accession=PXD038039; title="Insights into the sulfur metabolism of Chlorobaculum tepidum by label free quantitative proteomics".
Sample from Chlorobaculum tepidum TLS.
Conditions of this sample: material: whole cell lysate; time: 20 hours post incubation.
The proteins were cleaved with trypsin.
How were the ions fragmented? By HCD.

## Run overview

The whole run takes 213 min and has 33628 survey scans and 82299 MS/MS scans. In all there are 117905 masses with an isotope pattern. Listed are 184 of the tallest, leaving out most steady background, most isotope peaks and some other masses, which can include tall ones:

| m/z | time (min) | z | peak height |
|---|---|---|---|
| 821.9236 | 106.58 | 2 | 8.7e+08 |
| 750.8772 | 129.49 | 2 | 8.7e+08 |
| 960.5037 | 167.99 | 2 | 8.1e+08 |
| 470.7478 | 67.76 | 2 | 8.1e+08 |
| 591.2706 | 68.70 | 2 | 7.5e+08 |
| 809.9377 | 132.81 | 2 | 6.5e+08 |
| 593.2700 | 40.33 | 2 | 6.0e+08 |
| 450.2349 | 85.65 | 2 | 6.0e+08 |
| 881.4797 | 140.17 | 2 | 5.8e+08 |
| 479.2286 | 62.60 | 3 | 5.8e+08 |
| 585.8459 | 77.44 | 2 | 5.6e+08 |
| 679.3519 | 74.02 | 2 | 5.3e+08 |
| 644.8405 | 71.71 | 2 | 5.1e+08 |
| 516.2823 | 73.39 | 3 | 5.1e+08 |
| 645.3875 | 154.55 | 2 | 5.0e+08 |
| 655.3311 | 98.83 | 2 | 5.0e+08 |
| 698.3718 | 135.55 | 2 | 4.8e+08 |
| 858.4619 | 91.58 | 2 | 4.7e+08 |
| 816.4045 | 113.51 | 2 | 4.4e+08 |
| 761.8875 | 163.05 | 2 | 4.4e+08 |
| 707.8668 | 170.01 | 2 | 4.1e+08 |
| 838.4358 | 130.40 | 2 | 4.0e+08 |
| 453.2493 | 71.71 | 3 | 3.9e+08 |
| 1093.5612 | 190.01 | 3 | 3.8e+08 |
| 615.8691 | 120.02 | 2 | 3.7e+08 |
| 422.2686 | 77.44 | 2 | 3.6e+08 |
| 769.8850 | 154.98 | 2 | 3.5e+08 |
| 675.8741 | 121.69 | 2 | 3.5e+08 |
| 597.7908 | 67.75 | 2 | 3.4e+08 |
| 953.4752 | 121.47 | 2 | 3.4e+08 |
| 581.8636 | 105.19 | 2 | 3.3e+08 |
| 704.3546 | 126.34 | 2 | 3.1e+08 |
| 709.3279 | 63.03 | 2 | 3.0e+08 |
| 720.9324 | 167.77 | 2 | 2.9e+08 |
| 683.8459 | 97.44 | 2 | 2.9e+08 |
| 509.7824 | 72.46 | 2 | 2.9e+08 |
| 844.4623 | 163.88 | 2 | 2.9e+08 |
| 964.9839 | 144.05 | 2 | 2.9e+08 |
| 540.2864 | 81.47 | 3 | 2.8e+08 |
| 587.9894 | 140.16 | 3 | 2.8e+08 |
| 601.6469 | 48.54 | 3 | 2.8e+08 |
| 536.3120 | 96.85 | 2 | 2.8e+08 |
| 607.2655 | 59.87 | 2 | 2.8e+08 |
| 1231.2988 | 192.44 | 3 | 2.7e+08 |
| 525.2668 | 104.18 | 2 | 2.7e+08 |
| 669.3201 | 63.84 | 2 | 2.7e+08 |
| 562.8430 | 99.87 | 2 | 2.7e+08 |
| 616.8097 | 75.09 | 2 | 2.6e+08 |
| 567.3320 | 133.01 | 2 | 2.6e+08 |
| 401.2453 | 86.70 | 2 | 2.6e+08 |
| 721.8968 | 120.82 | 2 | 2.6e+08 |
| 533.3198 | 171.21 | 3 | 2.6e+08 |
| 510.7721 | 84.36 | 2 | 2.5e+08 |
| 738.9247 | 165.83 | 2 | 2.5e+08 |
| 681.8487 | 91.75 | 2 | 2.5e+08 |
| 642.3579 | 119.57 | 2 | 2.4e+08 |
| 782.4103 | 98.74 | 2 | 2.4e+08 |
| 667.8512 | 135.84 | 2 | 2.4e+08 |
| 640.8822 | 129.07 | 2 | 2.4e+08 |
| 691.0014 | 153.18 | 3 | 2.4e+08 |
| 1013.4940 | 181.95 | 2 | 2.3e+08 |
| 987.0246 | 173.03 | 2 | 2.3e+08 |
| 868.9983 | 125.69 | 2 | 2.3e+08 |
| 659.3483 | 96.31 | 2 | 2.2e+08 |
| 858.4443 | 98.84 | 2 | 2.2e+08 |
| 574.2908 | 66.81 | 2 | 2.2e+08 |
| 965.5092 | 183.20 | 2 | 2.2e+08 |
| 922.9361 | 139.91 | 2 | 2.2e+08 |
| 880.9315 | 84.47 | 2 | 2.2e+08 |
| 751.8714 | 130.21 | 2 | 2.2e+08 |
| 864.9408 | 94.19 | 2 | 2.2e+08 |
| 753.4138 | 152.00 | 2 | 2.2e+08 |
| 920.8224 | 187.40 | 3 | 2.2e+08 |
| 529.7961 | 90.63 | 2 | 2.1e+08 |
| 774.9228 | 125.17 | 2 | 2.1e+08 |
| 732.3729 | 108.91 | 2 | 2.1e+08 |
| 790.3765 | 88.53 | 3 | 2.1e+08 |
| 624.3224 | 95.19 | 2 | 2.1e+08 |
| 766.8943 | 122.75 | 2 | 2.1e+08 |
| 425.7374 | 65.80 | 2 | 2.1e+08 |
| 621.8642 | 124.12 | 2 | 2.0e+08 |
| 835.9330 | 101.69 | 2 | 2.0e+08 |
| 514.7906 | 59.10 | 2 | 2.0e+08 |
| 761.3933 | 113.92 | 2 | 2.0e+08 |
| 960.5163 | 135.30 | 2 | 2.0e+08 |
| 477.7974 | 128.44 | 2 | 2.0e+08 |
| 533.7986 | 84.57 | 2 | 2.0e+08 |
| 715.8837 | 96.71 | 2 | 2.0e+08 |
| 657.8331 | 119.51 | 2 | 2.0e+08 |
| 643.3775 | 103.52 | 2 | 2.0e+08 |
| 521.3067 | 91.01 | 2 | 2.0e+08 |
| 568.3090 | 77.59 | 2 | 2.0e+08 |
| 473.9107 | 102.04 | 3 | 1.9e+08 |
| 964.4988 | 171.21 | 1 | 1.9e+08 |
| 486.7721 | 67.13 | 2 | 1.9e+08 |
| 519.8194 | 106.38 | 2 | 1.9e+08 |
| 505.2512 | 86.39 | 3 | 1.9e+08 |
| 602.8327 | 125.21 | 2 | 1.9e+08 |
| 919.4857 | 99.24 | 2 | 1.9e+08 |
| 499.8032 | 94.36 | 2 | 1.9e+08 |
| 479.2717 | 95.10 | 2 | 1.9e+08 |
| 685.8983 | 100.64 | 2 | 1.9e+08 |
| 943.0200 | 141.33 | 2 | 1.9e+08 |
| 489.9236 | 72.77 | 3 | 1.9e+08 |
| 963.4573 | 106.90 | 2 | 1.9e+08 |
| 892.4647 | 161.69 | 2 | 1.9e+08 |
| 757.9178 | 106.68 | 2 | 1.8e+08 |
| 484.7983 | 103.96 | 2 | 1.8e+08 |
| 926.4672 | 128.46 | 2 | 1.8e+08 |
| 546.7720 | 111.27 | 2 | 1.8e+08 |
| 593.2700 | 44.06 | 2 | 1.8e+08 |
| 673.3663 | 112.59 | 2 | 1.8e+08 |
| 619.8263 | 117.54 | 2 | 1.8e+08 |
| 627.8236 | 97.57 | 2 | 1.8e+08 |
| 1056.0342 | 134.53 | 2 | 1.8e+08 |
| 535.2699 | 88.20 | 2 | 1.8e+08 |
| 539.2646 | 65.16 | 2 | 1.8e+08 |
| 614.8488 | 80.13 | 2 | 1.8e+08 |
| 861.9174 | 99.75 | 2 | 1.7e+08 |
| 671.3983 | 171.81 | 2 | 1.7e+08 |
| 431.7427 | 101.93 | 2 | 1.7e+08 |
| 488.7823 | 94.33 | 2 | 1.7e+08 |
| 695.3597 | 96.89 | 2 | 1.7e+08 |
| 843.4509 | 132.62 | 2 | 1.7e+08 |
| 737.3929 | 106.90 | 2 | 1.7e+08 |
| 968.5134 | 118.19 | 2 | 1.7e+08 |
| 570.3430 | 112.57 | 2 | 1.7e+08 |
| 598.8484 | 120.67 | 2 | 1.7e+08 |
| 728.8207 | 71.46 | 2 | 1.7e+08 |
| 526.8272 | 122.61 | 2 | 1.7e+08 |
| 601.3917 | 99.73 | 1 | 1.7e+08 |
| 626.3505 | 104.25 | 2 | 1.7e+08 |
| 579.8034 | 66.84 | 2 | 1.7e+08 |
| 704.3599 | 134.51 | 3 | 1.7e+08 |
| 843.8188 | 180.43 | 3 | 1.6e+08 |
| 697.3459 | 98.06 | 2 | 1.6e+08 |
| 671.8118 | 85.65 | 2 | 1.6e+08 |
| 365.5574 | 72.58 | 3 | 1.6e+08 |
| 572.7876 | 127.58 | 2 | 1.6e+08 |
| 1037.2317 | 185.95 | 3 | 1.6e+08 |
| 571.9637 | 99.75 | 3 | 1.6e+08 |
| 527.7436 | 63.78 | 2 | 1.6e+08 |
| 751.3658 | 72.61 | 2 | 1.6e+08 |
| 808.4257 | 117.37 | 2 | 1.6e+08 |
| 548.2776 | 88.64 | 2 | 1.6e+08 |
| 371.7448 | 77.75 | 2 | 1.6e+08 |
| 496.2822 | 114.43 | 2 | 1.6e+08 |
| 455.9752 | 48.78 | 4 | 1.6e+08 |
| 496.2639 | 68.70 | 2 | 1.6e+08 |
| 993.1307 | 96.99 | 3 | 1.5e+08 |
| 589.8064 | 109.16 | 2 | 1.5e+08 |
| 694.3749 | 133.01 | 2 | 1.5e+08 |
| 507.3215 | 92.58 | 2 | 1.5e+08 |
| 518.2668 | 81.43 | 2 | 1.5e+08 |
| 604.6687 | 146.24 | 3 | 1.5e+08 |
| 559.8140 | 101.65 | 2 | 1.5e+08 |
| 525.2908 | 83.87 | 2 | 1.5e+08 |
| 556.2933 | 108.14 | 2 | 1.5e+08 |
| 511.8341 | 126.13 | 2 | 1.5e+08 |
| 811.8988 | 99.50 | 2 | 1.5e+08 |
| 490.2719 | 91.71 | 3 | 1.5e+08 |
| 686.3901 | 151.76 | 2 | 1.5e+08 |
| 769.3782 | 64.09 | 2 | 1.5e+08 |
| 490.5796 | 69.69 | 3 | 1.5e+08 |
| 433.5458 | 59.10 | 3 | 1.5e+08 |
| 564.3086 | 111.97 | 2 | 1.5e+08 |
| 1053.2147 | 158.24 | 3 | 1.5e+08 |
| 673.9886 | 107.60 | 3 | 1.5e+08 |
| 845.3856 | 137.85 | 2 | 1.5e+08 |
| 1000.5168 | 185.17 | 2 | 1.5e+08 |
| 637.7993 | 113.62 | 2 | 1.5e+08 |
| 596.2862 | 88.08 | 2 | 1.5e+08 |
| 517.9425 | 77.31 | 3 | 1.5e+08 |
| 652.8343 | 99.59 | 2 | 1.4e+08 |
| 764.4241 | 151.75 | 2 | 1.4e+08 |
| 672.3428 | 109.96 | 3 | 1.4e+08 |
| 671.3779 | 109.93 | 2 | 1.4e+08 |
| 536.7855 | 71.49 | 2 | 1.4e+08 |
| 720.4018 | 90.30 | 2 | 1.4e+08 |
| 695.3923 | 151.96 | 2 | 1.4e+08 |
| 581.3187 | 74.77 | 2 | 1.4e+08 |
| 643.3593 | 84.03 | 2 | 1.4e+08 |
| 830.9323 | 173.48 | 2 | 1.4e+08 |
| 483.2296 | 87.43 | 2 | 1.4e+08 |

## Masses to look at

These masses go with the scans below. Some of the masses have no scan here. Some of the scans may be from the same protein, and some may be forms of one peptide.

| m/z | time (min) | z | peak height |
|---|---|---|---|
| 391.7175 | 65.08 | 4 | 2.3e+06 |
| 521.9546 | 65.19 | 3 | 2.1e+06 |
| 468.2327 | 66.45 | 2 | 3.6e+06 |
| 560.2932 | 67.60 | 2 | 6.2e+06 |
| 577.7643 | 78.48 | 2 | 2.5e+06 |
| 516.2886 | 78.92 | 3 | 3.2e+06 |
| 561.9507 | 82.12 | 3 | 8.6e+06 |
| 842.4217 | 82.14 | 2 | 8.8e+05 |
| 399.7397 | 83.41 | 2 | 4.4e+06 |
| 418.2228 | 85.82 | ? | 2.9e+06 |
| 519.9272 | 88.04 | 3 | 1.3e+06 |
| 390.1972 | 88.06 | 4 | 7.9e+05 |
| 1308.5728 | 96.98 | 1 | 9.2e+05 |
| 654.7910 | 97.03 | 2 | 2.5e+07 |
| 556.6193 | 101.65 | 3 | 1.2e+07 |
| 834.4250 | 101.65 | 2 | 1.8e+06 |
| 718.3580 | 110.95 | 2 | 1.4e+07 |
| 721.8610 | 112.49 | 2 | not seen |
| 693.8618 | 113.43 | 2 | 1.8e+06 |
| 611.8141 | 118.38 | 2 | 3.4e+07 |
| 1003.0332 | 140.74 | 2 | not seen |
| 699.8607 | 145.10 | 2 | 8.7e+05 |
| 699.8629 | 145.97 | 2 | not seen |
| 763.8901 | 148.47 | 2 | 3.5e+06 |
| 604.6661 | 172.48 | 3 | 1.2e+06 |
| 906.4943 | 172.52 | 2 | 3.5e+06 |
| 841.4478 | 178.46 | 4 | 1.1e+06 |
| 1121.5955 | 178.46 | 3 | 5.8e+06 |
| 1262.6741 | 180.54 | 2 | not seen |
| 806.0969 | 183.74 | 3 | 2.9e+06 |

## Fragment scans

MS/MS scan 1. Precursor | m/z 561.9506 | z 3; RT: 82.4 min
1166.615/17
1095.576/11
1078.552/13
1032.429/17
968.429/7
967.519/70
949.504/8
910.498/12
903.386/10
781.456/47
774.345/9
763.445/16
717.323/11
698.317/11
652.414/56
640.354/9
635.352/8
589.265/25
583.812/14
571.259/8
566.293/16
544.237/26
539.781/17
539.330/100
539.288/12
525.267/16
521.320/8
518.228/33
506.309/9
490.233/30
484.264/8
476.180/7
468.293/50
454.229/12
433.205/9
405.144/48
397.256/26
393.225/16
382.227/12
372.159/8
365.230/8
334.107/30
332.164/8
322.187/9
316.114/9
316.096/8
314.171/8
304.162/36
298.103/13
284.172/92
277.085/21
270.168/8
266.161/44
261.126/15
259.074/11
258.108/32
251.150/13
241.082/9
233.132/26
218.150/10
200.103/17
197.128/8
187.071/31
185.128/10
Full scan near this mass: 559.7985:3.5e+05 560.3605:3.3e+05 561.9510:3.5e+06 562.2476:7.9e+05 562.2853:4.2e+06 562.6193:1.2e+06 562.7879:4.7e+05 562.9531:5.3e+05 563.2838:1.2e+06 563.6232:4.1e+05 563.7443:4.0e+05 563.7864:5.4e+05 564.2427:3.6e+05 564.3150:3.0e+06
Candidates:
1) AGEM[Oxidation]IAQGEELAAIHK (confidence 99%)
Matched peaks: 185.128 = int. IA | 187.071 = int. GE | 200.103 = int. AQ | 233.132 = int. M[Oxidation]I-CO | 251.150 = int. IH | 258.108 = b3 | 259.074 = int. EM[Oxidation]-H2O | 261.126 = int. M[Oxidation]I | 266.161 = y2-H2O | 270.168 = y5^2+ | 277.085 = int. EM[Oxidation] | 284.172 = y2 | 298.103 = int. GEE-H2O | 314.171 = int. ELA | 316.096 = int. GEM[Oxidation]-H2O | 316.114 = int. GEE | 322.187 = int. AIH | 332.164 = int. M[Oxidation]IA | 334.107 = int. GEM[Oxidation] | 382.227 = y7-H2O^2+ | 393.225 = int. AAIH | 397.256 = y3 | 405.144 = b4 | 454.229 = b5-CH4SO | 468.293 = y4 | 484.264 = y9^2+ | 490.233 = a5 | 518.228 = b5 | 525.267 = b6-CH4SO | 539.288 = y10-H2O^2+ | 539.330 = y5 | 539.781 = y10-NH3^2+ | 571.259 = b6-H2O | 583.812 = y11^2+ | 589.265 = b6 | 640.354 = y12^2+ | 652.414 = y6 | 717.323 = b7 | 763.445 = y7-H2O | 774.345 = b8 | 781.456 = y7 | 903.386 = b9 | 910.498 = y8 | 949.504 = y9-H2O | 967.519 = y9 | 968.429 = b10-CH4SO | 1032.429 = b10 | 1078.552 = y10-NH3 | 1095.576 = y10 | 1166.615 = y11

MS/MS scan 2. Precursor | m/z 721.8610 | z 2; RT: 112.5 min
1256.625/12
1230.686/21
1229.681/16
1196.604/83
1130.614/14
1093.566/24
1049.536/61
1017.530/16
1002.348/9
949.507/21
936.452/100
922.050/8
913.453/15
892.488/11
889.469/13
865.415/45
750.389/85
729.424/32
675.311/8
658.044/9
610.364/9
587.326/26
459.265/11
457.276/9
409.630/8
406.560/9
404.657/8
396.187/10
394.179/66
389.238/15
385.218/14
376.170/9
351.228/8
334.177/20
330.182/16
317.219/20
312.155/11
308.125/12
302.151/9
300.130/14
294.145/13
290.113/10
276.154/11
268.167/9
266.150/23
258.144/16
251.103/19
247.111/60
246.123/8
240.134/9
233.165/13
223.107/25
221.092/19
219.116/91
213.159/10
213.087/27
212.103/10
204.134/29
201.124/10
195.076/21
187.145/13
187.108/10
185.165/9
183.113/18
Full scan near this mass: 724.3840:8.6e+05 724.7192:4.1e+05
Candidates:
1) M[Oxidation]VFIADYGAGNLR (confidence 99%)
Matched peaks: 183.113 = b2-CH4SO | 219.116 = a2 | 221.092 = int. YG | 247.111 = b2 | 300.130 = int. GAGN | 330.182 = b3-CH4SO | 376.170 = b3-H2O | 385.218 = y3-NH3 | 394.179 = b3 | 459.265 = y4 | 587.326 = y6 | 675.311 = b6-H2O | 750.389 = y7 | 865.415 = y8 | 936.452 = y9 | 1049.536 = y10 | 1196.604 = y11

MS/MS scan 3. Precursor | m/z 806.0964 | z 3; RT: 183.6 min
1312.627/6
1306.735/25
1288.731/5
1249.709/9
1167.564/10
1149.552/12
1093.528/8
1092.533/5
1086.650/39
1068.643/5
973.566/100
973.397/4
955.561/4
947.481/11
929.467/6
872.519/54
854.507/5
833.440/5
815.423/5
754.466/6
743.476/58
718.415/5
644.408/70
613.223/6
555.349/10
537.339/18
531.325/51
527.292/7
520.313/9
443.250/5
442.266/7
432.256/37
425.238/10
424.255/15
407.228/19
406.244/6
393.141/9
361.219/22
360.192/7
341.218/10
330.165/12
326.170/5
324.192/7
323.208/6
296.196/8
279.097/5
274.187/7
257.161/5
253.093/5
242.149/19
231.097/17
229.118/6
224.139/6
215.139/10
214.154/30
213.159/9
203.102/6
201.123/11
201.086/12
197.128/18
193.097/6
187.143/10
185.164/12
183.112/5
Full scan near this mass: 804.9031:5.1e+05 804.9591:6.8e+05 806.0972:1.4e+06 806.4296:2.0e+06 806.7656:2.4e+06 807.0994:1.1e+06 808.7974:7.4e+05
Candidates:
1) QIVTIYDNYGYLTEVIVASVR (confidence 99%)
Matched peaks: 183.112 = int. VT-H2O | 185.164 = int. IV-CO | 187.143 = int. TI-CO | 197.128 = int. TI-H2O | 201.123 = int. VT | 203.102 = int. TE-CO | 213.159 = int. IV | 214.154 = a2 | 215.139 = int. TI | 224.139 = b2-H2O | 229.118 = int. EV | 231.097 = int. TE | 242.149 = b2 | 257.161 = y2-NH3 | 274.187 = y2 | 279.097 = int. YD | 323.208 = b3-H2O | 324.192 = b3-NH3 | 330.165 = int. TEV | 341.218 = b3 | 361.219 = y3 | 393.141 = int. YDN | 424.255 = b4-H2O | 425.238 = b4-NH3 | 432.256 = y4 | 442.266 = b4 | 443.250 = int. LTEV | 531.325 = y5 | 537.339 = b5-H2O | 555.349 = b5 | 644.408 = y6 | 718.415 = b6 | 743.476 = y7 | 815.423 = b7-H2O | 833.440 = b7 | 854.507 = y8-H2O | 872.519 = y8 | 929.467 = b8-H2O | 947.481 = b8 | 955.561 = y9-H2O | 973.566 = y9 | 1068.643 = y10-H2O | 1086.650 = y10 | 1092.533 = b9-H2O | 1093.528 = b9-NH3 | 1149.552 = b10-H2O | 1167.564 = b10 | 1249.709 = y11 | 1288.731 = y12-H2O | 1306.735 = y12 | 1312.627 = b11-H2O

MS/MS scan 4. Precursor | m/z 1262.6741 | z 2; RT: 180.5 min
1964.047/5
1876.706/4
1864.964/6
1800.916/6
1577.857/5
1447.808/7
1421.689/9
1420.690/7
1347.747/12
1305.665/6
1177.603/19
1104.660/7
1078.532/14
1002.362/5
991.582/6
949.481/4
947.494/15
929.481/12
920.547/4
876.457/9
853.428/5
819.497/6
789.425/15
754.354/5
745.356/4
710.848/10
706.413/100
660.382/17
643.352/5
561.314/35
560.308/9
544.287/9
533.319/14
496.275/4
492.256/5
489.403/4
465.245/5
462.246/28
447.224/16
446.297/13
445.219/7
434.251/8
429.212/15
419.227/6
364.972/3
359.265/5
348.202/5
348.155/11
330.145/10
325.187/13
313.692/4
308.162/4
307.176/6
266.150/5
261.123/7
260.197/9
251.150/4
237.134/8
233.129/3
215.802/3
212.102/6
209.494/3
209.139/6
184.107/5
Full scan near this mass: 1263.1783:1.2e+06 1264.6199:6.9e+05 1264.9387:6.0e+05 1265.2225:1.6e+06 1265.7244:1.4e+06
Candidates:
1) NPLHVVESAMVGADIATIPYSVIK (confidence 99%)
Matched peaks: 184.107 = a2 | 209.139 = int. HV-CO | 212.102 = b2 | 233.129 = int. PY-CO | 237.134 = int. HV | 251.150 = int. LH | 260.197 = y2 | 261.123 = int. PY | 307.176 = b3-H2O | 308.162 = b3-NH3 | 325.187 = b3 | 330.145 = int. PYS-H2O | 348.155 = int. PYS | 348.202 = int. PLH | 359.265 = y3 | 434.251 = a4 | 445.219 = b4-NH3 | 446.297 = y4 | 447.224 = int. PYSV | 462.246 = b4 | 465.245 = int. HVVE | 533.319 = a5 | 544.287 = b5-NH3 | 560.308 = int. PYSVI | 561.314 = b5 | 643.352 = b6-NH3 | 660.382 = b6 | 706.413 = y6 | 710.848 = b14^2+ | 789.425 = b7 | 819.497 = y7 | 853.428 = b17^2+ | 876.457 = b8 | 920.547 = y8 | 929.481 = b9-H2O | 947.494 = b9 | 991.582 = y9 | 1078.532 = b10 | 1104.660 = y10 | 1177.603 = b11 | 1305.665 = b13 | 1347.747 = y13 | 1420.690 = b14 | 1421.689 = b14 13C | 1577.857 = y15 | 1800.916 = b18-H2O | 1864.964 = y18 | 1964.047 = y19

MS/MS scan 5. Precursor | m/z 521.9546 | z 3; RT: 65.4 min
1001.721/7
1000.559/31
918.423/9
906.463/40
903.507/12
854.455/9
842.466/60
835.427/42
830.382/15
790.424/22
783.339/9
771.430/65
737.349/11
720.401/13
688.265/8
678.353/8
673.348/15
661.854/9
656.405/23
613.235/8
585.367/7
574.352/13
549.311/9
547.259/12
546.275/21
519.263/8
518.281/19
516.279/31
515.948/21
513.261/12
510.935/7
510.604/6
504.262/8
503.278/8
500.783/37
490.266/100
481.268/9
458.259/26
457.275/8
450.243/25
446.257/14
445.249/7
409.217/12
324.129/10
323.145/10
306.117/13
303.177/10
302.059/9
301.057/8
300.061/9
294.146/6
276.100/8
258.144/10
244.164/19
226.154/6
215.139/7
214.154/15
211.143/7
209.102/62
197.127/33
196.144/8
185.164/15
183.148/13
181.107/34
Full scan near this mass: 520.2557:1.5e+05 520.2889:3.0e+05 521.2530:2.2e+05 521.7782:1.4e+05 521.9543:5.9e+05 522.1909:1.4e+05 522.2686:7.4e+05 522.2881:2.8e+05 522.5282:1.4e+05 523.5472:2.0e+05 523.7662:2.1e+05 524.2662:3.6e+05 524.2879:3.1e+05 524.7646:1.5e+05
Candidates:
1) QLANHPLTDKGLEK (confidence 90%)
Matched peaks: 214.154 = a2 | 258.144 = y2-H2O | 323.145 = int. ANH | 409.217 = b4-H2O | 446.257 = y4 | 458.259 = int. LTDK | 500.783 = y9^2+ | 515.948 = p-H2O^3+ | 516.279 = p-NH3^3+ | 546.275 = b5-H2O | 547.259 = b5-NH3 | 574.352 = y5 | 661.854 = y12^2+ | 790.424 = y7 | 903.507 = y8 | 1000.559 = y9
Further peaks fit a co-eluting peptide: HADAIM[Oxidation]LTR, charge 2, m/z 522.27; its peaks: 209.102 = b2 | 324.129 = b3 | 720.401 = y6 | 835.427 = y7 | 906.463 = y8

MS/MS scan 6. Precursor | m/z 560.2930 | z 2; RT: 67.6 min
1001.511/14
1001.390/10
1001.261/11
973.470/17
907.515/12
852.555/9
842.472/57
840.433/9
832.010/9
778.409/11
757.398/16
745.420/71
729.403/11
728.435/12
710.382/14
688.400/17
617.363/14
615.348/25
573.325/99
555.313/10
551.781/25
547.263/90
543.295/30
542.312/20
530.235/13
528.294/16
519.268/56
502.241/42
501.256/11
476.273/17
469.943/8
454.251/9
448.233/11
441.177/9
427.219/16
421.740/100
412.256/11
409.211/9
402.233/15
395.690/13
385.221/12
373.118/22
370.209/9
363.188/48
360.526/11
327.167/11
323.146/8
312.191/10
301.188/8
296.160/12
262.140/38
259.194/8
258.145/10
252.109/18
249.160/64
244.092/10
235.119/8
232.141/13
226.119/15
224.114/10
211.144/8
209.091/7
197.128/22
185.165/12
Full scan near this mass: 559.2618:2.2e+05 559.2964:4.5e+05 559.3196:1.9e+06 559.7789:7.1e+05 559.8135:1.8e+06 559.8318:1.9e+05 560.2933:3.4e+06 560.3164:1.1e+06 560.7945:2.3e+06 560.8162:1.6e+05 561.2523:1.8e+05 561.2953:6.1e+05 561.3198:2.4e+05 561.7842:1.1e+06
Candidates:
1) [Gln->pyro-Glu]-QLANHPLTDK (confidence 99%)
Matched peaks: 197.128 = a2 | 262.140 = y2 | 296.160 = b3 | 312.191 = int. PLT | 323.146 = int. ANH | 363.188 = y3 | 427.219 = int. PLTD | 448.233 = y8^2+ | 476.273 = y4 | 519.268 = a5 | 530.235 = b5-NH3 | 547.263 = b5 | 551.781 = p-NH3^2+ | 555.313 = y5-H2O | 573.325 = y5 | 710.382 = y6 | 729.403 = a7 | 757.398 = b7 | 840.433 = b8-H2O | 973.470 = b9
Further peaks fit a co-eluting peptide: LYPGATLQQK, charge 2, m/z 559.81; its peaks: 617.363 = y5 | 688.400 = y6 | 745.420 = y7 | 842.472 = y8

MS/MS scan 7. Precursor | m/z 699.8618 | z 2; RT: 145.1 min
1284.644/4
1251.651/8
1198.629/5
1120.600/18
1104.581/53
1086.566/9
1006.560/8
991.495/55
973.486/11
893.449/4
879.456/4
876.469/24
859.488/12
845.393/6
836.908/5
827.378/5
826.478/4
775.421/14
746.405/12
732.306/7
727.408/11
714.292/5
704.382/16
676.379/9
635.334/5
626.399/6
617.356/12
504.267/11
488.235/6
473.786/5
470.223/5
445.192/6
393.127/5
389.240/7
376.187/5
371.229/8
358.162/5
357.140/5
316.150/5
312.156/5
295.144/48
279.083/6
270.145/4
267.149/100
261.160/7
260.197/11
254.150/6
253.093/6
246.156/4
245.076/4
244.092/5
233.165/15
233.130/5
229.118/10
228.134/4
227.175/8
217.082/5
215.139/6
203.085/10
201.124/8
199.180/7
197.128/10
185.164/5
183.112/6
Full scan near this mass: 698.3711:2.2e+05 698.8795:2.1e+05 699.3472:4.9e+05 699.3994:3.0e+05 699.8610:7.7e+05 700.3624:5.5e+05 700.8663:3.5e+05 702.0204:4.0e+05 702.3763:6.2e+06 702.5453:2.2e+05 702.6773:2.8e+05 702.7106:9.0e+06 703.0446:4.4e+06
Candidates:
1) FFIDTASLDEIK (confidence 99%)
Matched peaks: 183.112 = int. SL-H2O | 201.124 = int. SL | 217.082 = int. DT | 229.118 = int. ID | 233.165 = int. FI-CO | 245.076 = int. DE | 260.197 = y2 | 261.160 = int. FI | 267.149 = a2 | 295.144 = b2 | 316.150 = int. SLD | 358.162 = int. LDE | 371.229 = y3-H2O | 376.187 = int. FID | 389.240 = y3 | 445.192 = int. SLDE | 504.267 = y4 | 617.356 = y5 | 704.382 = y6 | 775.421 = y7 | 876.469 = y8 | 973.486 = y9-H2O | 991.495 = y9 | 1086.566 = y10-H2O | 1104.581 = y10 | 1251.651 = y11

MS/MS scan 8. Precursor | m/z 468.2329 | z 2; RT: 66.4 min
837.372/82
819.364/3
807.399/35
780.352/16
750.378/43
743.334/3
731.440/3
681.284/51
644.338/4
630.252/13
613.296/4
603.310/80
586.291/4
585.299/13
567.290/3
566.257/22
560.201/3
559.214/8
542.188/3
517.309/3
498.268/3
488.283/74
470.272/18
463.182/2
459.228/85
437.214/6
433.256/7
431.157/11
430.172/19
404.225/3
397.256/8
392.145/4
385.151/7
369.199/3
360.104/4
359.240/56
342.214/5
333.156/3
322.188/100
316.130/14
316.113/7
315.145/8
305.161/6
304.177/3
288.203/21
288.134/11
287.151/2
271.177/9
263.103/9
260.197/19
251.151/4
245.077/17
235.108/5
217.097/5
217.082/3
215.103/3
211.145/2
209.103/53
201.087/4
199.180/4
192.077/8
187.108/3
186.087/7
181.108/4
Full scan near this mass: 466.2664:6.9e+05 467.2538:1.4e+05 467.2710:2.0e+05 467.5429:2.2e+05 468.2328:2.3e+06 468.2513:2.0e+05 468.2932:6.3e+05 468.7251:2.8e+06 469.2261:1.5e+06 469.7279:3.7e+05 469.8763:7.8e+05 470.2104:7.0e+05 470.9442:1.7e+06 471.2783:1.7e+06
Candidates:
1) QGFDEAIR (confidence 99%)
Matched peaks: 186.087 = b2 | 201.087 = int. EA | 217.082 = int. DE-CO | 235.108 = int. FD-CO | 245.077 = int. DE | 263.103 = int. FD | 271.177 = y2-NH3 | 288.203 = y2 | 305.161 = a3 | 315.145 = b3-H2O | 316.113 = int. DEA | 316.130 = b3-NH3 | 333.156 = b3 | 342.214 = y3-NH3 | 359.240 = y3 | 392.145 = int. FDE | 430.172 = b4-H2O | 431.157 = b4-NH3 | 459.228 = p-H2O^2+ | 463.182 = int. FDEA | 470.272 = y4-H2O | 488.283 = y4 | 559.214 = b5-H2O | 560.201 = b5-NH3 | 585.299 = y5-H2O | 603.310 = y5 | 630.252 = b6-H2O | 743.334 = b7-H2O | 750.378 = y6 | 807.399 = y7
Further peaks fit a co-eluting peptide: VGVDEDFR, charge 2, m/z 468.72; its peaks: 322.188 = y2 | 437.214 = y3 | 566.257 = y4 | 681.284 = y5 | 780.352 = y6 | 837.372 = y7

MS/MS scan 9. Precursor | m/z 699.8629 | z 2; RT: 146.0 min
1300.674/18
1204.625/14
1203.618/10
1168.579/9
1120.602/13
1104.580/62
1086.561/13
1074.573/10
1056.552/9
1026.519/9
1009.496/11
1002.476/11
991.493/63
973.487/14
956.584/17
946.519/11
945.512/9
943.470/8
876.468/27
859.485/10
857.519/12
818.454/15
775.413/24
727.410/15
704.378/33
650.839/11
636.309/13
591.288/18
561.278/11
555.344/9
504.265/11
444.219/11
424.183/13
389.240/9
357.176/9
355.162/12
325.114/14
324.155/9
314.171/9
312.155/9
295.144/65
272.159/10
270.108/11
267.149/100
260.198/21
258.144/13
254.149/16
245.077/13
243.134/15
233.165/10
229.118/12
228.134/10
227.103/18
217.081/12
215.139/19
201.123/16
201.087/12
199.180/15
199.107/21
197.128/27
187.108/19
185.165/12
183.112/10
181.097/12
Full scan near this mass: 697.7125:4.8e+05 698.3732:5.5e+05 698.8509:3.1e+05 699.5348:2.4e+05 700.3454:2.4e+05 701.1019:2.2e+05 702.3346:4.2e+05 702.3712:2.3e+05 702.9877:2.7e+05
The same precursor as scan 7. Recurring here: that scan's y2, y3, y4, y6, y7, y8, y9 and y10.
Candidates:
1) FFIDTASLDEIK (confidence 99%)
Matched peaks: 183.112 = int. SL-H2O | 201.123 = int. SL | 215.139 = int. EI-CO | 217.081 = int. DT | 229.118 = int. ID | 243.134 = int. EI | 245.077 = int. DE | 254.149 = int. ASL-H2O | 260.198 = y2 | 267.149 = a2 | 272.159 = int. ASL | 295.144 = b2 | 389.240 = y3 | 504.265 = y4 | 704.378 = y6 | 775.413 = y7 | 876.468 = y8 | 973.487 = y9-H2O | 991.493 = y9 | 1086.561 = y10-H2O | 1104.580 = y10

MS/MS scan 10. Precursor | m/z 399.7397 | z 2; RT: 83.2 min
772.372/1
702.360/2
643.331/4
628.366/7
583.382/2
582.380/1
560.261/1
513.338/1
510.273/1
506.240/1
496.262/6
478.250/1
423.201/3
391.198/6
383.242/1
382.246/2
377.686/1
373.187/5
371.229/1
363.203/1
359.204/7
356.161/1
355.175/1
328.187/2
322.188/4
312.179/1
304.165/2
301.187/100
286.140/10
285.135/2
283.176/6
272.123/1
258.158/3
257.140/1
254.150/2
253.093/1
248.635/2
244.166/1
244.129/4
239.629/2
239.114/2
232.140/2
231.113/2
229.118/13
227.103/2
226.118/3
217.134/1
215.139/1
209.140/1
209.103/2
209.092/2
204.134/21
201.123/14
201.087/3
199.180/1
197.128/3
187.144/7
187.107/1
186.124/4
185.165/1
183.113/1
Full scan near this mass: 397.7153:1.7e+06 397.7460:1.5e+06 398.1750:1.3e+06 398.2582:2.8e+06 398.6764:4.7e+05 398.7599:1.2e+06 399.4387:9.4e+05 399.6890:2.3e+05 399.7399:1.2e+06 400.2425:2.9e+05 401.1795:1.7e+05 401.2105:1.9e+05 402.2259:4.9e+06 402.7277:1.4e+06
Candidates:
1) GLDIVPGK (confidence 99%)
Matched peaks: 186.124 = y2-H2O | 187.107 = y2-NH3 | 197.128 = int. VP | 201.123 = int. LD-CO | 204.134 = y2 | 229.118 = int. LD | 254.150 = int. VPG | 283.176 = y3-H2O | 286.140 = b3 | 301.187 = y3 | 328.187 = int. DIV | 371.229 = y7^2+ | 382.246 = y4-H2O | 513.338 = y5 | 628.366 = y6

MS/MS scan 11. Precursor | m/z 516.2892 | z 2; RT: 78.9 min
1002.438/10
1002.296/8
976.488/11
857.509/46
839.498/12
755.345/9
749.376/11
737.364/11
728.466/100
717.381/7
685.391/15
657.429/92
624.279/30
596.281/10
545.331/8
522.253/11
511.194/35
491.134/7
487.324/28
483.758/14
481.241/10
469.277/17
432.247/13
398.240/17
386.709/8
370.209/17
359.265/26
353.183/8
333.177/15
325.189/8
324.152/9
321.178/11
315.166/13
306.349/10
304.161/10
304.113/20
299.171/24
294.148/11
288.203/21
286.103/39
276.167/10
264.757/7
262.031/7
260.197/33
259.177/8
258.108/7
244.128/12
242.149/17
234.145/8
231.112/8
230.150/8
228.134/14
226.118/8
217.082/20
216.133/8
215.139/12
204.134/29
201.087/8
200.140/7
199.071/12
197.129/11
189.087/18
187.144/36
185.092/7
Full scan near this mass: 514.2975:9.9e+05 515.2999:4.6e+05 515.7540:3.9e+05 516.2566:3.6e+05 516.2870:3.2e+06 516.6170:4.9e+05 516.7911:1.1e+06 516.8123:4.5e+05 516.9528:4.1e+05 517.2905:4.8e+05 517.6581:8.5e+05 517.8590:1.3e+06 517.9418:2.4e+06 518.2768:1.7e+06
Candidates:
1) SSEAGLQVLK (confidence 99%)
Matched peaks: 242.149 = int. AGL | 258.108 = int. EAG | 260.197 = y2 | 286.103 = b3-H2O | 299.171 = int. GLQ | 304.113 = b3 | 359.265 = y3 | 370.209 = int. AGLQ | 398.240 = int. GLQV | 487.324 = y4 | 657.429 = y6 | 728.466 = y7 | 839.498 = y8-H2O | 857.509 = y8
Further peaks fit a co-eluting peptide: SKVEQLIVQSNSSK, charge 3, m/z 516.29; its peaks: 216.133 = b2 | 234.145 = y2 | 321.178 = y3 | 522.253 = y5 | 685.391 = b6 | 749.376 = y7

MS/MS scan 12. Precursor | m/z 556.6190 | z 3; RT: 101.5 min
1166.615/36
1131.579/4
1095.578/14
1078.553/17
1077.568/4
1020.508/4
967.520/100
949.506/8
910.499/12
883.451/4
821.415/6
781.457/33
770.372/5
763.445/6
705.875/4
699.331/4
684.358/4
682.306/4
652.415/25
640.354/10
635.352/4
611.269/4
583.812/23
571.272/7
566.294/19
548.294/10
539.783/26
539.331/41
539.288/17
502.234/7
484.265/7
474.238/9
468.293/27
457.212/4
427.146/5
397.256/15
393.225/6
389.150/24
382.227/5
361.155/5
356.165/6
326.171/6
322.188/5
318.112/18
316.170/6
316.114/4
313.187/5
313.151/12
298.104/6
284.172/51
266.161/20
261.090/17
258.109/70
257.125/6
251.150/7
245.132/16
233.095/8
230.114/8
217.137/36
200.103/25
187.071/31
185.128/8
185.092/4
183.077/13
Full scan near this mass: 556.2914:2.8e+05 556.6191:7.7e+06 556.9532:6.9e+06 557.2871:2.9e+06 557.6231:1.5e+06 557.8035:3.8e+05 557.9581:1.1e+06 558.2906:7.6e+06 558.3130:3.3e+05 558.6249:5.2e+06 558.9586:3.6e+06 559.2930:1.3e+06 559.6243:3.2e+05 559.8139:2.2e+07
Against scan 1, this peptide measures about 15.99 Da lighter. The peaks in common include that scan's y7, y8, y9, y9^2+, y10, y11, y11^2+ and y12^2+. Shifted by that mass: scan 1's b4 to 389.150, b5 to 502.234.
Candidates:
1) AGEMIAQGEELAAIHK (confidence 99%)
Matched peaks: 185.128 = int. IA | 187.071 = int. GE | 200.103 = int. AQ | 217.137 = int. MI-CO | 230.114 = a3 | 233.095 = int. EM-CO | 245.132 = int. MI | 251.150 = int. IH | 257.125 = int. AQG | 258.109 = b3 | 261.090 = int. EM | 266.161 = y2-H2O | 284.172 = y2 | 298.104 = int. GEE-H2O | 313.187 = int. IAQ | 316.114 = int. GEE | 316.170 = int. MIA | 318.112 = int. GEM | 322.188 = int. AIH | 361.155 = a4 | 382.227 = y7-H2O^2+ | 389.150 = b4 | 393.225 = int. AAIH | 397.256 = y3 | 468.293 = y4 | 474.238 = a5 | 484.265 = y9^2+ | 502.234 = b5 | 539.288 = y10-H2O^2+ | 539.331 = y5 | 539.783 = y10-NH3^2+ | 548.294 = y10^2+ | 583.812 = y11^2+ | 640.354 = y12^2+ | 652.415 = y6 | 705.875 = y13^2+ | 763.445 = y7-H2O | 781.457 = y7 | 910.499 = y8 | 949.506 = y9-H2O | 967.520 = y9 | 1077.568 = y10-H2O | 1078.553 = y10-NH3 | 1095.578 = y10 | 1166.615 = y11

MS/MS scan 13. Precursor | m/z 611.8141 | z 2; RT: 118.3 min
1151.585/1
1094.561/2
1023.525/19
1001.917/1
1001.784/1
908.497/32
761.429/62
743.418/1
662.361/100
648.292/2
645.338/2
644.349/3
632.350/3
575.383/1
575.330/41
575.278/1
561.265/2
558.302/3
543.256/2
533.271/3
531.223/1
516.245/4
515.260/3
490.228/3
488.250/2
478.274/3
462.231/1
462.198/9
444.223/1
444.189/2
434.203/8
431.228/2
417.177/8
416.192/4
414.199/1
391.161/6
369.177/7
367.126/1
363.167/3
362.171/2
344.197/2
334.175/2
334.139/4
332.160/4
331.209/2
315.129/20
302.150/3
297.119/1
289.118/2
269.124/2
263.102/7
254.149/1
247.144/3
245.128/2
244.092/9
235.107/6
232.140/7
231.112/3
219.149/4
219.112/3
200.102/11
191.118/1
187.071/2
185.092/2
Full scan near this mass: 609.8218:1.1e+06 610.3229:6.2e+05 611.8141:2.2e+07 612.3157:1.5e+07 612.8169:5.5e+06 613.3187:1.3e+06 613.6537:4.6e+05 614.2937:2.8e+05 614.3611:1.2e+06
Candidates:
1) AGADFVSPFVGR (confidence 99%)
Matched peaks: 185.092 = int. SP | 187.071 = int. AD | 200.102 = b3 | 219.149 = int. FV-CO | 232.140 = y2 | 235.107 = int. DF-CO | 244.092 = int. GAD | 245.128 = int. PF | 247.144 = int. FV | 263.102 = int. DF | 297.119 = b4-H2O | 315.129 = b4 | 331.209 = y3 | 332.160 = int. SPF | 334.139 = int. ADF | 334.175 = int. FVS | 344.197 = int. PFV | 362.171 = int. DFV | 391.161 = int. GADF | 431.228 = int. FVSP | 434.203 = a5 | 444.189 = b5-H2O | 462.198 = b5 | 478.274 = y4 | 533.271 = a6 | 543.256 = b6-H2O | 558.302 = y5-NH3 | 561.265 = b6 | 575.330 = y5 | 644.349 = y6-H2O | 645.338 = y6-NH3 | 648.292 = b7 | 662.361 = y6 | 743.418 = y7-H2O | 761.429 = y7 | 908.497 = y8 | 1023.525 = y9 | 1094.561 = y10 | 1151.585 = y11

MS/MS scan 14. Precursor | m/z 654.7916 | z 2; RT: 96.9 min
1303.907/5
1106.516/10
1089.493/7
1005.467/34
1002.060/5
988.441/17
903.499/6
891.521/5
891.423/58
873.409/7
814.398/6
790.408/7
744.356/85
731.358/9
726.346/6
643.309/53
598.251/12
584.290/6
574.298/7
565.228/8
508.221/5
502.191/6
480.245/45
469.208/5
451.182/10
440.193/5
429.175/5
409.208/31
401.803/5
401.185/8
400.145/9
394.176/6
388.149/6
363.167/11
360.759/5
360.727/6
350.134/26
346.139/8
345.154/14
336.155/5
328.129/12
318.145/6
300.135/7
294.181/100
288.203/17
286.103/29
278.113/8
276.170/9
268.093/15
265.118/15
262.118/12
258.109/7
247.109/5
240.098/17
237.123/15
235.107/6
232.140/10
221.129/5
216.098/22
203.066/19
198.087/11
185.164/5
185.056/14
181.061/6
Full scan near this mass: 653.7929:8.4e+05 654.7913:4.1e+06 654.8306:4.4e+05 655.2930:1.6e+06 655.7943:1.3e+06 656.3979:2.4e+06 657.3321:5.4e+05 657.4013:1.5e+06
Candidates:
1) DSTNFTYADFK (confidence 99%)
Matched peaks: 185.056 = b2-H2O | 198.087 = int. TN-H2O | 203.066 = b2 | 216.098 = int. TN | 235.107 = int. YA | 237.123 = int. TY-CO | 247.109 = int. TY-H2O | 262.118 = int. NF | 265.118 = int. TY | 276.170 = y2-H2O | 286.103 = b3-H2O | 294.181 = y2 | 318.145 = int. TYA-H2O | 336.155 = int. TYA | 345.154 = int. TNF-H2O | 350.134 = int. YAD | 363.167 = int. TNF | 400.145 = b4-H2O | 409.208 = y3 | 451.182 = int. TYAD | 480.245 = y4 | 565.228 = b5 | 643.309 = y5 | 726.346 = y6-H2O | 744.356 = y6 | 873.409 = y7-H2O | 891.423 = y7 | 988.441 = y8-NH3 | 1005.467 = y8 | 1089.493 = y9-NH3 | 1106.516 = y9

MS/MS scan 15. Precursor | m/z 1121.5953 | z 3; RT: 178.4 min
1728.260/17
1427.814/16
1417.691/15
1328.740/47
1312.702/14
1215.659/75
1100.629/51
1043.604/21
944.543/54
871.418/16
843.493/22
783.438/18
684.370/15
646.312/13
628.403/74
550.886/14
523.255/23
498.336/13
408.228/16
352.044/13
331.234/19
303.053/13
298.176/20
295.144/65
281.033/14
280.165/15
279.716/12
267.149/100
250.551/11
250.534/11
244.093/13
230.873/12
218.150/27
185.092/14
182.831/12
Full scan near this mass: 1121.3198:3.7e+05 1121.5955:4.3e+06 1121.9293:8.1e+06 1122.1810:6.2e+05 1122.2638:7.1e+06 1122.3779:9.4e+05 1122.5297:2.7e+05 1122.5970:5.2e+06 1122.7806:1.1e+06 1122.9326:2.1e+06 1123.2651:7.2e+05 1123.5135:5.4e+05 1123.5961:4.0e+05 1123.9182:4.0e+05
Candidates:
1) FFIDTASLDEIKAANELGVLDGVTTNPSLIAK (confidence 90%)
Matched peaks: 185.092 = int. PS | 218.150 = y2 | 244.093 = int. NE | 267.149 = a2 | 280.165 = int. PSL-H2O | 295.144 = b2 | 298.176 = int. PSL | 331.234 = y3 | 408.228 = b3 | 523.255 = b4 | 628.403 = y6 | 843.493 = y8 | 944.543 = y9 | 1043.604 = y10 | 1100.629 = y11 | 1215.659 = y12 | 1328.740 = y13 | 1427.814 = y14

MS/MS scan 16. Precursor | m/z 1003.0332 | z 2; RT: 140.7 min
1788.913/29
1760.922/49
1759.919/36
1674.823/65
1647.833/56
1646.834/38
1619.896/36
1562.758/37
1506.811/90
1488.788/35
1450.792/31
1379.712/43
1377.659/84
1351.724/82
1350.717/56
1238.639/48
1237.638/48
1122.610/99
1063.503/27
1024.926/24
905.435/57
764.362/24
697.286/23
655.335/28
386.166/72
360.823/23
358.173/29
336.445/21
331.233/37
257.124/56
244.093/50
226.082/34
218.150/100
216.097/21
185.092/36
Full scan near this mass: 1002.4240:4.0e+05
Candidates:
1) AANELGVLDGVTTNPSLIAK, carrying a sodium ion in place of a proton (+21.982 Da) at an undetermined site (confidence 40%)
Matched peaks: 185.092 = int. PS | 216.097 = int. TN | 218.150 = y2 | 226.082 = int. NE-H2O | 244.093 = int. NE | 257.124 = b3 | 331.233 = y3 | 358.173 = a4 | 386.166 = b4 | 655.335 = b7 | 905.435 = b9 | 1237.638 = y12 | 1238.639 = y12 13C | 1350.717 = y13 | 1351.724 = y13 13C | 1377.659 = b14 | 1488.788 = y15-H2O | 1506.811 = y15 | 1619.896 = y16 | 1646.834 = a17 | 1647.833 = a17 13C | 1674.823 = b17

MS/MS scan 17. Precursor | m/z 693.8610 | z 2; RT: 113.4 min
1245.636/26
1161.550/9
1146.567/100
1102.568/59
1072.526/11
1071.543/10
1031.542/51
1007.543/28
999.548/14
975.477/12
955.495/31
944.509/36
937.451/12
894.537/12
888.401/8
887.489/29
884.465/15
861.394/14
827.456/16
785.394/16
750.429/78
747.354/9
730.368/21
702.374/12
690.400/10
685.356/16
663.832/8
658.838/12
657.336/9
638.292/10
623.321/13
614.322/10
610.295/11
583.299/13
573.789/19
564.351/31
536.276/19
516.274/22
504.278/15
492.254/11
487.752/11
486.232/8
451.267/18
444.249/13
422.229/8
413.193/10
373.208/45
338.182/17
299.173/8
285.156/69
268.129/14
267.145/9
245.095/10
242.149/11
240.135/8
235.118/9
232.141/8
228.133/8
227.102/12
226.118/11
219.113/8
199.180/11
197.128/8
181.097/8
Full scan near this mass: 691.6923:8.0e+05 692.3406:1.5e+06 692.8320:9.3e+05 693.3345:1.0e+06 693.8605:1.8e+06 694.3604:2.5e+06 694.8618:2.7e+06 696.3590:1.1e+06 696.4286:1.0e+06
Candidates:
1) NGIFAVQFHPEK (confidence 99%)
Matched peaks: 267.145 = b3-H2O | 268.129 = b3-NH3 | 285.156 = b3 | 299.173 = int. AVQ | 373.208 = y3 | 413.193 = int. QFH | 486.232 = b5-NH3 | 492.254 = y4-H2O | 657.336 = y5 | 785.394 = y6 | 884.465 = y7 | 955.495 = y8 | 1102.568 = y9

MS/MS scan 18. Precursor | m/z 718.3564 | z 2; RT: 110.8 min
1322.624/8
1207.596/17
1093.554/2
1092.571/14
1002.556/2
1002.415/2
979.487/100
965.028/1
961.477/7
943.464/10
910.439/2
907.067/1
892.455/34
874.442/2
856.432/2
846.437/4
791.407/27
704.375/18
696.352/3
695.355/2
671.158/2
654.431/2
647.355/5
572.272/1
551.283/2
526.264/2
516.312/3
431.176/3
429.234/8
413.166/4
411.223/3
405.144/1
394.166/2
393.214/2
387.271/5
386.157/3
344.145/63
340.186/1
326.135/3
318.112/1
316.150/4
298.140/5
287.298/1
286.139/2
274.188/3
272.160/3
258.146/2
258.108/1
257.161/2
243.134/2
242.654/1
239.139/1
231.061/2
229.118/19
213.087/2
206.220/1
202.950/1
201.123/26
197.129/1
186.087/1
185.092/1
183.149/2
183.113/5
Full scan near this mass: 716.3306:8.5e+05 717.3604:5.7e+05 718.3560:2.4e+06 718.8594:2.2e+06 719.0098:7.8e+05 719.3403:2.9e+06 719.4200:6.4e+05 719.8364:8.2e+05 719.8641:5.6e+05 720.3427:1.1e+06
Candidates:
1) LDDISTSGMELVR (confidence 99%)
Matched peaks: 201.123 = a2 | 229.118 = b2 | 231.061 = int. DD | 243.134 = int. EL | 257.161 = y2-NH3 | 274.188 = y2 | 316.150 = a3 | 318.112 = int. GME | 326.135 = b3-H2O | 344.145 = b3 | 387.271 = y3 | 405.144 = int. SGME | 431.176 = int. DDIS | 516.312 = y4 | 647.355 = y5 | 704.375 = y6 | 791.407 = y7 | 874.442 = y8-H2O | 892.455 = y8 | 961.477 = y9-H2O | 979.487 = y9 | 1092.571 = y10 | 1207.596 = y11 | 1322.624 = y12

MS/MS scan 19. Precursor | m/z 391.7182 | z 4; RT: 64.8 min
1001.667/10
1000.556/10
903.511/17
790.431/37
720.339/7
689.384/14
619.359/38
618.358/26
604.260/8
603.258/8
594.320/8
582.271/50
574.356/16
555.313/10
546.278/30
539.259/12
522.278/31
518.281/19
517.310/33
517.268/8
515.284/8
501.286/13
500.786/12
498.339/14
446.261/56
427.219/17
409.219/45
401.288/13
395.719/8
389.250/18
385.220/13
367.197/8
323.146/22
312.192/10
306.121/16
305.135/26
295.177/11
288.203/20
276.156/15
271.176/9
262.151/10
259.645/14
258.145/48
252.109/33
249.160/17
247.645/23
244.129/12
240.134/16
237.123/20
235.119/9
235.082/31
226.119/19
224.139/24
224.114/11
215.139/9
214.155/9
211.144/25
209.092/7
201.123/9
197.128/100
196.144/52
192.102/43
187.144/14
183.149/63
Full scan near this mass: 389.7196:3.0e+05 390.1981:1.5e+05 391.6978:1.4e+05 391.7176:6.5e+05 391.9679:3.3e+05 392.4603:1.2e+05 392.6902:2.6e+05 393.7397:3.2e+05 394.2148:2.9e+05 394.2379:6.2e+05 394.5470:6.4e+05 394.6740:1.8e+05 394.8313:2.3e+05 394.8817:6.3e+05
The same neutral mass as scan 5, in a different charge state. The peaks in common include scan 5's y4, y5, y7, y8 and y9^2+.
Candidates:
1) QLANHPLTDKGLEK (confidence 99%)
Matched peaks: 214.155 = a2 | 224.139 = b2-H2O | 258.145 = y2-H2O | 276.156 = y2 | 295.177 = b3-H2O | 312.192 = int. PLT | 323.146 = int. ANH | 395.719 = y7^2+ | 409.219 = b4-H2O | 427.219 = int. PLTD | 446.261 = y4 | 500.786 = y9^2+ | 501.286 = y9^2+ 13C | 546.278 = b5-H2O | 555.313 = int. PLTDK | 574.356 = y5 | 689.384 = y6 | 790.431 = y7 | 903.511 = y8

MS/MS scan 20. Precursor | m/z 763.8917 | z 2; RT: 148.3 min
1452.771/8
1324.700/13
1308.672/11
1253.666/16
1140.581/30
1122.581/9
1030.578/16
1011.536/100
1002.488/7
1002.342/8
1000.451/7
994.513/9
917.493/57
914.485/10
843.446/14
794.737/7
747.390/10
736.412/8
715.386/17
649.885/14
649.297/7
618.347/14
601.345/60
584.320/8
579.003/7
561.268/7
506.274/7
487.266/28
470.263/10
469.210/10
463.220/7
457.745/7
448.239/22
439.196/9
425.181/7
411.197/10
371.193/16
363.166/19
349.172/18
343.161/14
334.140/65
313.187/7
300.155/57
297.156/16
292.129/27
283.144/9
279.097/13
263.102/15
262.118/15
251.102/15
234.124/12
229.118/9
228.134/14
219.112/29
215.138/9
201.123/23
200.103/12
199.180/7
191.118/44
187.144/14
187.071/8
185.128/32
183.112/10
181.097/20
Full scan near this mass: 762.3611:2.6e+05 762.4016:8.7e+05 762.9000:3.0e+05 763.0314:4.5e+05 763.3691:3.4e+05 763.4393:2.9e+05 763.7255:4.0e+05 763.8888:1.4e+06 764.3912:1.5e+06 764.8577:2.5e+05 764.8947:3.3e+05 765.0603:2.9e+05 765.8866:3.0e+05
Candidates:
1) AFDYLGIEAVVSDK (confidence 99%)
Matched peaks: 191.118 = a2 | 219.112 = b2 | 300.155 = int. GIE | 334.140 = b3 | 349.172 = y3 | 371.193 = int. GIEA | 448.239 = y4 | 618.347 = y6 | 649.297 = b6-H2O | 747.390 = y7 | 843.446 = y8-NH3 | 917.493 = y9 | 1030.578 = y10 | 1308.672 = y12

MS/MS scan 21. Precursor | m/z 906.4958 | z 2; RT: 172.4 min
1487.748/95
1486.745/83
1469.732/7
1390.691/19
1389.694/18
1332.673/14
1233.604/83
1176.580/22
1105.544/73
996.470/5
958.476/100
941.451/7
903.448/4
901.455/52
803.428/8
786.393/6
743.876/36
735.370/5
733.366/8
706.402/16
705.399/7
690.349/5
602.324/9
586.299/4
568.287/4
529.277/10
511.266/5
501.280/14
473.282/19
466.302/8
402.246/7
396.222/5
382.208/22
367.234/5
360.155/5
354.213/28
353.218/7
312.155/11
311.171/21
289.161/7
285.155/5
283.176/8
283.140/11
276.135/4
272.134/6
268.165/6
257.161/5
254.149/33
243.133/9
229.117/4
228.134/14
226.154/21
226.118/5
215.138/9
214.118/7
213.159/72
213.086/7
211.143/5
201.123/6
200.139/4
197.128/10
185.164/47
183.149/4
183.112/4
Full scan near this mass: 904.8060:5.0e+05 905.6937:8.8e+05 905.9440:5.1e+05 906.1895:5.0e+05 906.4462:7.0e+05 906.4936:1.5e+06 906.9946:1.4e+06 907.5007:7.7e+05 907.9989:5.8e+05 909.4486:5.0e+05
Candidates:
1) VLIPGVGAFGPAMEALNR (confidence 99%)
Matched peaks: 183.149 = int. IP-CO | 185.164 = a2 | 200.139 = int. LN-CO | 211.143 = int. IP | 213.159 = b2 | 214.118 = int. GVG | 226.118 = int. GPA | 228.134 = int. LN | 254.149 = int. PGV | 268.165 = int. IPG | 272.134 = y2-NH3 | 276.135 = int. GAF | 285.155 = int. GVGA | 289.161 = y2 | 311.171 = int. PGVG | 367.234 = int. IPGV | 382.208 = int. PGVGA | 402.246 = y3 | 473.282 = y4 | 529.277 = int. PGVGAF | 602.324 = y5 | 733.366 = y6 | 735.370 = y15-NH3^2+ | 743.876 = y15^2+ | 786.393 = y7-H2O | 901.455 = y8 | 941.451 = y9-NH3 | 958.476 = y9 | 1105.544 = y10 | 1176.580 = y11 | 1233.604 = y12 | 1332.673 = y13 | 1389.694 = y14 | 1390.691 = y14 13C | 1486.745 = y15 | 1487.748 = y15 13C

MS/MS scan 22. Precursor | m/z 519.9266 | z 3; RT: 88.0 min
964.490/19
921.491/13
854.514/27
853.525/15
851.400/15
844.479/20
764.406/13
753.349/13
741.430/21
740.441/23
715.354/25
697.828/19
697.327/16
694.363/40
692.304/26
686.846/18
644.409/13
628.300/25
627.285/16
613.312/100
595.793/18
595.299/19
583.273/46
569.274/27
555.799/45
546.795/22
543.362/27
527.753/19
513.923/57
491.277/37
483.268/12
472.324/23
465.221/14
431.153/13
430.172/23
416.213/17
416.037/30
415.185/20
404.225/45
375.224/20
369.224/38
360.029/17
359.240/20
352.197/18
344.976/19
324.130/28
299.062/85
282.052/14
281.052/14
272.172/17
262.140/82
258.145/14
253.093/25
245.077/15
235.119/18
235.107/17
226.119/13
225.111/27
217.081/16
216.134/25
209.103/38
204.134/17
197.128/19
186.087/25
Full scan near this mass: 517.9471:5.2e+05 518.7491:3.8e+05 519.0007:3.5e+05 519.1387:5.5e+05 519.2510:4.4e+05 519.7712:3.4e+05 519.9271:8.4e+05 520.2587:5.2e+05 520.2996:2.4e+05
Candidates:
1) QGFDEAIREHIDK (confidence 99%)
Matched peaks: 186.087 = b2 | 262.140 = y2 | 375.224 = y3 | 430.172 = b4-H2O | 431.153 = b4-NH3 | 491.277 = y8^2+ | 513.923 = p-H2O^3+ | 546.795 = y9-H2O^2+ | 555.799 = y9^2+ | 583.273 = b10-H2O^2+ | 613.312 = y10^2+ | 686.846 = y11^2+ | 697.327 = b12-H2O^2+ | 697.828 = b12-H2O^2+ 13C | 715.354 = y12^2+
Further peaks fit a co-eluting peptide: SKPSTM[Oxidation]SLVAHNLPNNPPR, charge 4, m/z 519.77; its peaks: 216.134 = b2 | 272.172 = y2 | 369.224 = y3 | 483.268 = y4 | 694.363 = y6 | 921.491 = y8

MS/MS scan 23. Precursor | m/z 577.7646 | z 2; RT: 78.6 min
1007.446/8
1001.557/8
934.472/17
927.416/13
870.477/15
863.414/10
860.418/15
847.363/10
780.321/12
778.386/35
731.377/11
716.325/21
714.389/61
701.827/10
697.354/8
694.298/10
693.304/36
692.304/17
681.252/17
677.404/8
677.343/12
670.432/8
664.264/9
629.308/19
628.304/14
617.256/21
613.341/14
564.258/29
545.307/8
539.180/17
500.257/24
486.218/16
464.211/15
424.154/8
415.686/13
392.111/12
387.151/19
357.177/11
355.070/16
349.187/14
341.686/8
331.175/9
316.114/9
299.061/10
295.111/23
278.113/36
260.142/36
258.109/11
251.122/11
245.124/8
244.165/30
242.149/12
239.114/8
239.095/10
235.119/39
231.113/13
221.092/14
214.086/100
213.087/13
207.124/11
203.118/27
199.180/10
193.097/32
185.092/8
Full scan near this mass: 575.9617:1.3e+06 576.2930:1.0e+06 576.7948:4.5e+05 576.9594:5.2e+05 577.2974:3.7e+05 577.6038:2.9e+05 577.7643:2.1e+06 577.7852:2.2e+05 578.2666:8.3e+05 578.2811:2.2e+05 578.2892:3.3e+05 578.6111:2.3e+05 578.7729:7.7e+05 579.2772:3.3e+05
Candidates:
1) FM[Oxidation]EDAAVMKP (confidence 90%)
Matched peaks: 231.113 = b2-CH4SO | 244.165 = y2 | 295.111 = b2 | 424.154 = b3 | 539.180 = b4 | 545.307 = y5 | 617.256 = b6-CH4SO | 681.252 = b6 | 716.325 = b7-CH4SO | 731.377 = y7 | 780.321 = b7 | 847.363 = b8-CH4SO | 860.418 = y8 | 1007.446 = y9
Further peaks fit a co-eluting peptide: GYGVTLGNAM[Oxidation]R, charge 2, m/z 577.79; its peaks: 221.092 = b2 | 278.113 = b3 | 564.258 = y5 | 677.343 = y6 | 778.386 = y7 | 934.472 = y9

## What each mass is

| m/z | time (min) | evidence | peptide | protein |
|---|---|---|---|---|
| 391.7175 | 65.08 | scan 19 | QLANHPLTDKGLEK | tal |
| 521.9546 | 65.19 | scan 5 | QLANHPLTDKGLEK | tal |
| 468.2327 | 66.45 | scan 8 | QGFDEAIR | hisH |
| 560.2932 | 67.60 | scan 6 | [Gln->pyro-Glu]-QLANHPLTDK | tal |
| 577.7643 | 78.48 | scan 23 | FM[Oxidation]EDAAVMKP | tal |
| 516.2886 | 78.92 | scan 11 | SSEAGLQVLK | hisH |
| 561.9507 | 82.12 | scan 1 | AGEM[Oxidation]IAQGEELAAIHK | tal |
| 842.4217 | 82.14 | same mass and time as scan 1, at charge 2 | AGEM[Oxidation]IAQGEELAAIHK | tal |
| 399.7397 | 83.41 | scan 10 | GLDIVPGK | hisH |
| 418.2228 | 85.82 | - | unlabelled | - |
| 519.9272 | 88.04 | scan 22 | QGFDEAIREHIDK | hisH |
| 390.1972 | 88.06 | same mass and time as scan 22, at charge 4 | QGFDEAIREHIDK | hisH |
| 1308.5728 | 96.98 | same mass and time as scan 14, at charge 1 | DSTNFTYADFK | tal |
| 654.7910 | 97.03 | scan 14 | DSTNFTYADFK | tal |
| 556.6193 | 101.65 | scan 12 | AGEMIAQGEELAAIHK | tal |
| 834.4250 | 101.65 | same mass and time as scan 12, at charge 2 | AGEMIAQGEELAAIHK | tal |
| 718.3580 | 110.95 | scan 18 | LDDISTSGMELVR | tal |
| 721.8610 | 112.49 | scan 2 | M[Oxidation]VFIADYGAGNLR | hisH |
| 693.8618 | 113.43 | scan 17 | NGIFAVQFHPEK | hisH |
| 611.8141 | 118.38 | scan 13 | AGADFVSPFVGR | tal |
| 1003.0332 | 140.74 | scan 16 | AANELGVLDGVTTNPSLIAK plus a sodium ion in place of a proton (+21.982 Da), site not determined (only a guess) | tal, if the peptide is right |
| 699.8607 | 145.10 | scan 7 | FFIDTASLDEIK | tal |
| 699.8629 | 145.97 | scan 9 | FFIDTASLDEIK | tal |
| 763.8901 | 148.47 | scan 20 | AFDYLGIEAVVSDK | hisH |
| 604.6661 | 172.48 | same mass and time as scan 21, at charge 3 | VLIPGVGAFGPAMEALNR | hisH |
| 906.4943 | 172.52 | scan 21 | VLIPGVGAFGPAMEALNR | hisH |
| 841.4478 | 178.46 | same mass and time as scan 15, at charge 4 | FFIDTASLDEIKAANELGVLDGVTTNPSLIAK | tal |
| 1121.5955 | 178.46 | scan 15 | FFIDTASLDEIKAANELGVLDGVTTNPSLIAK | tal |
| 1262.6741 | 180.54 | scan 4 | NPLHVVESAMVGADIATIPYSVIK | tal |
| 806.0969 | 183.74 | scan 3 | QIVTIYDNYGYLTEVIVASVR | tal |

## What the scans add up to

- Scans 1, 3, 4, 5, 6, 7, 9, 12, 13, 14, 15, 18, 19 and 23: 11 peptides of Probable transaldolase (tal, Q8KGF8). These scans cover residues 3-34, 38-48, 71-86 and 129-222 of its 222 residues. Scan 16 may belong here too.
- Scans 2, 8, 10, 11, 17, 20, 21 and 22: 8 peptides of Imidazole glycerol phosphate synthase subunit HisH (hisH, Q8KF56). These scans cover residues 1-13, 18-31, 41-71, 97-104 and 175-196 of its 201 residues.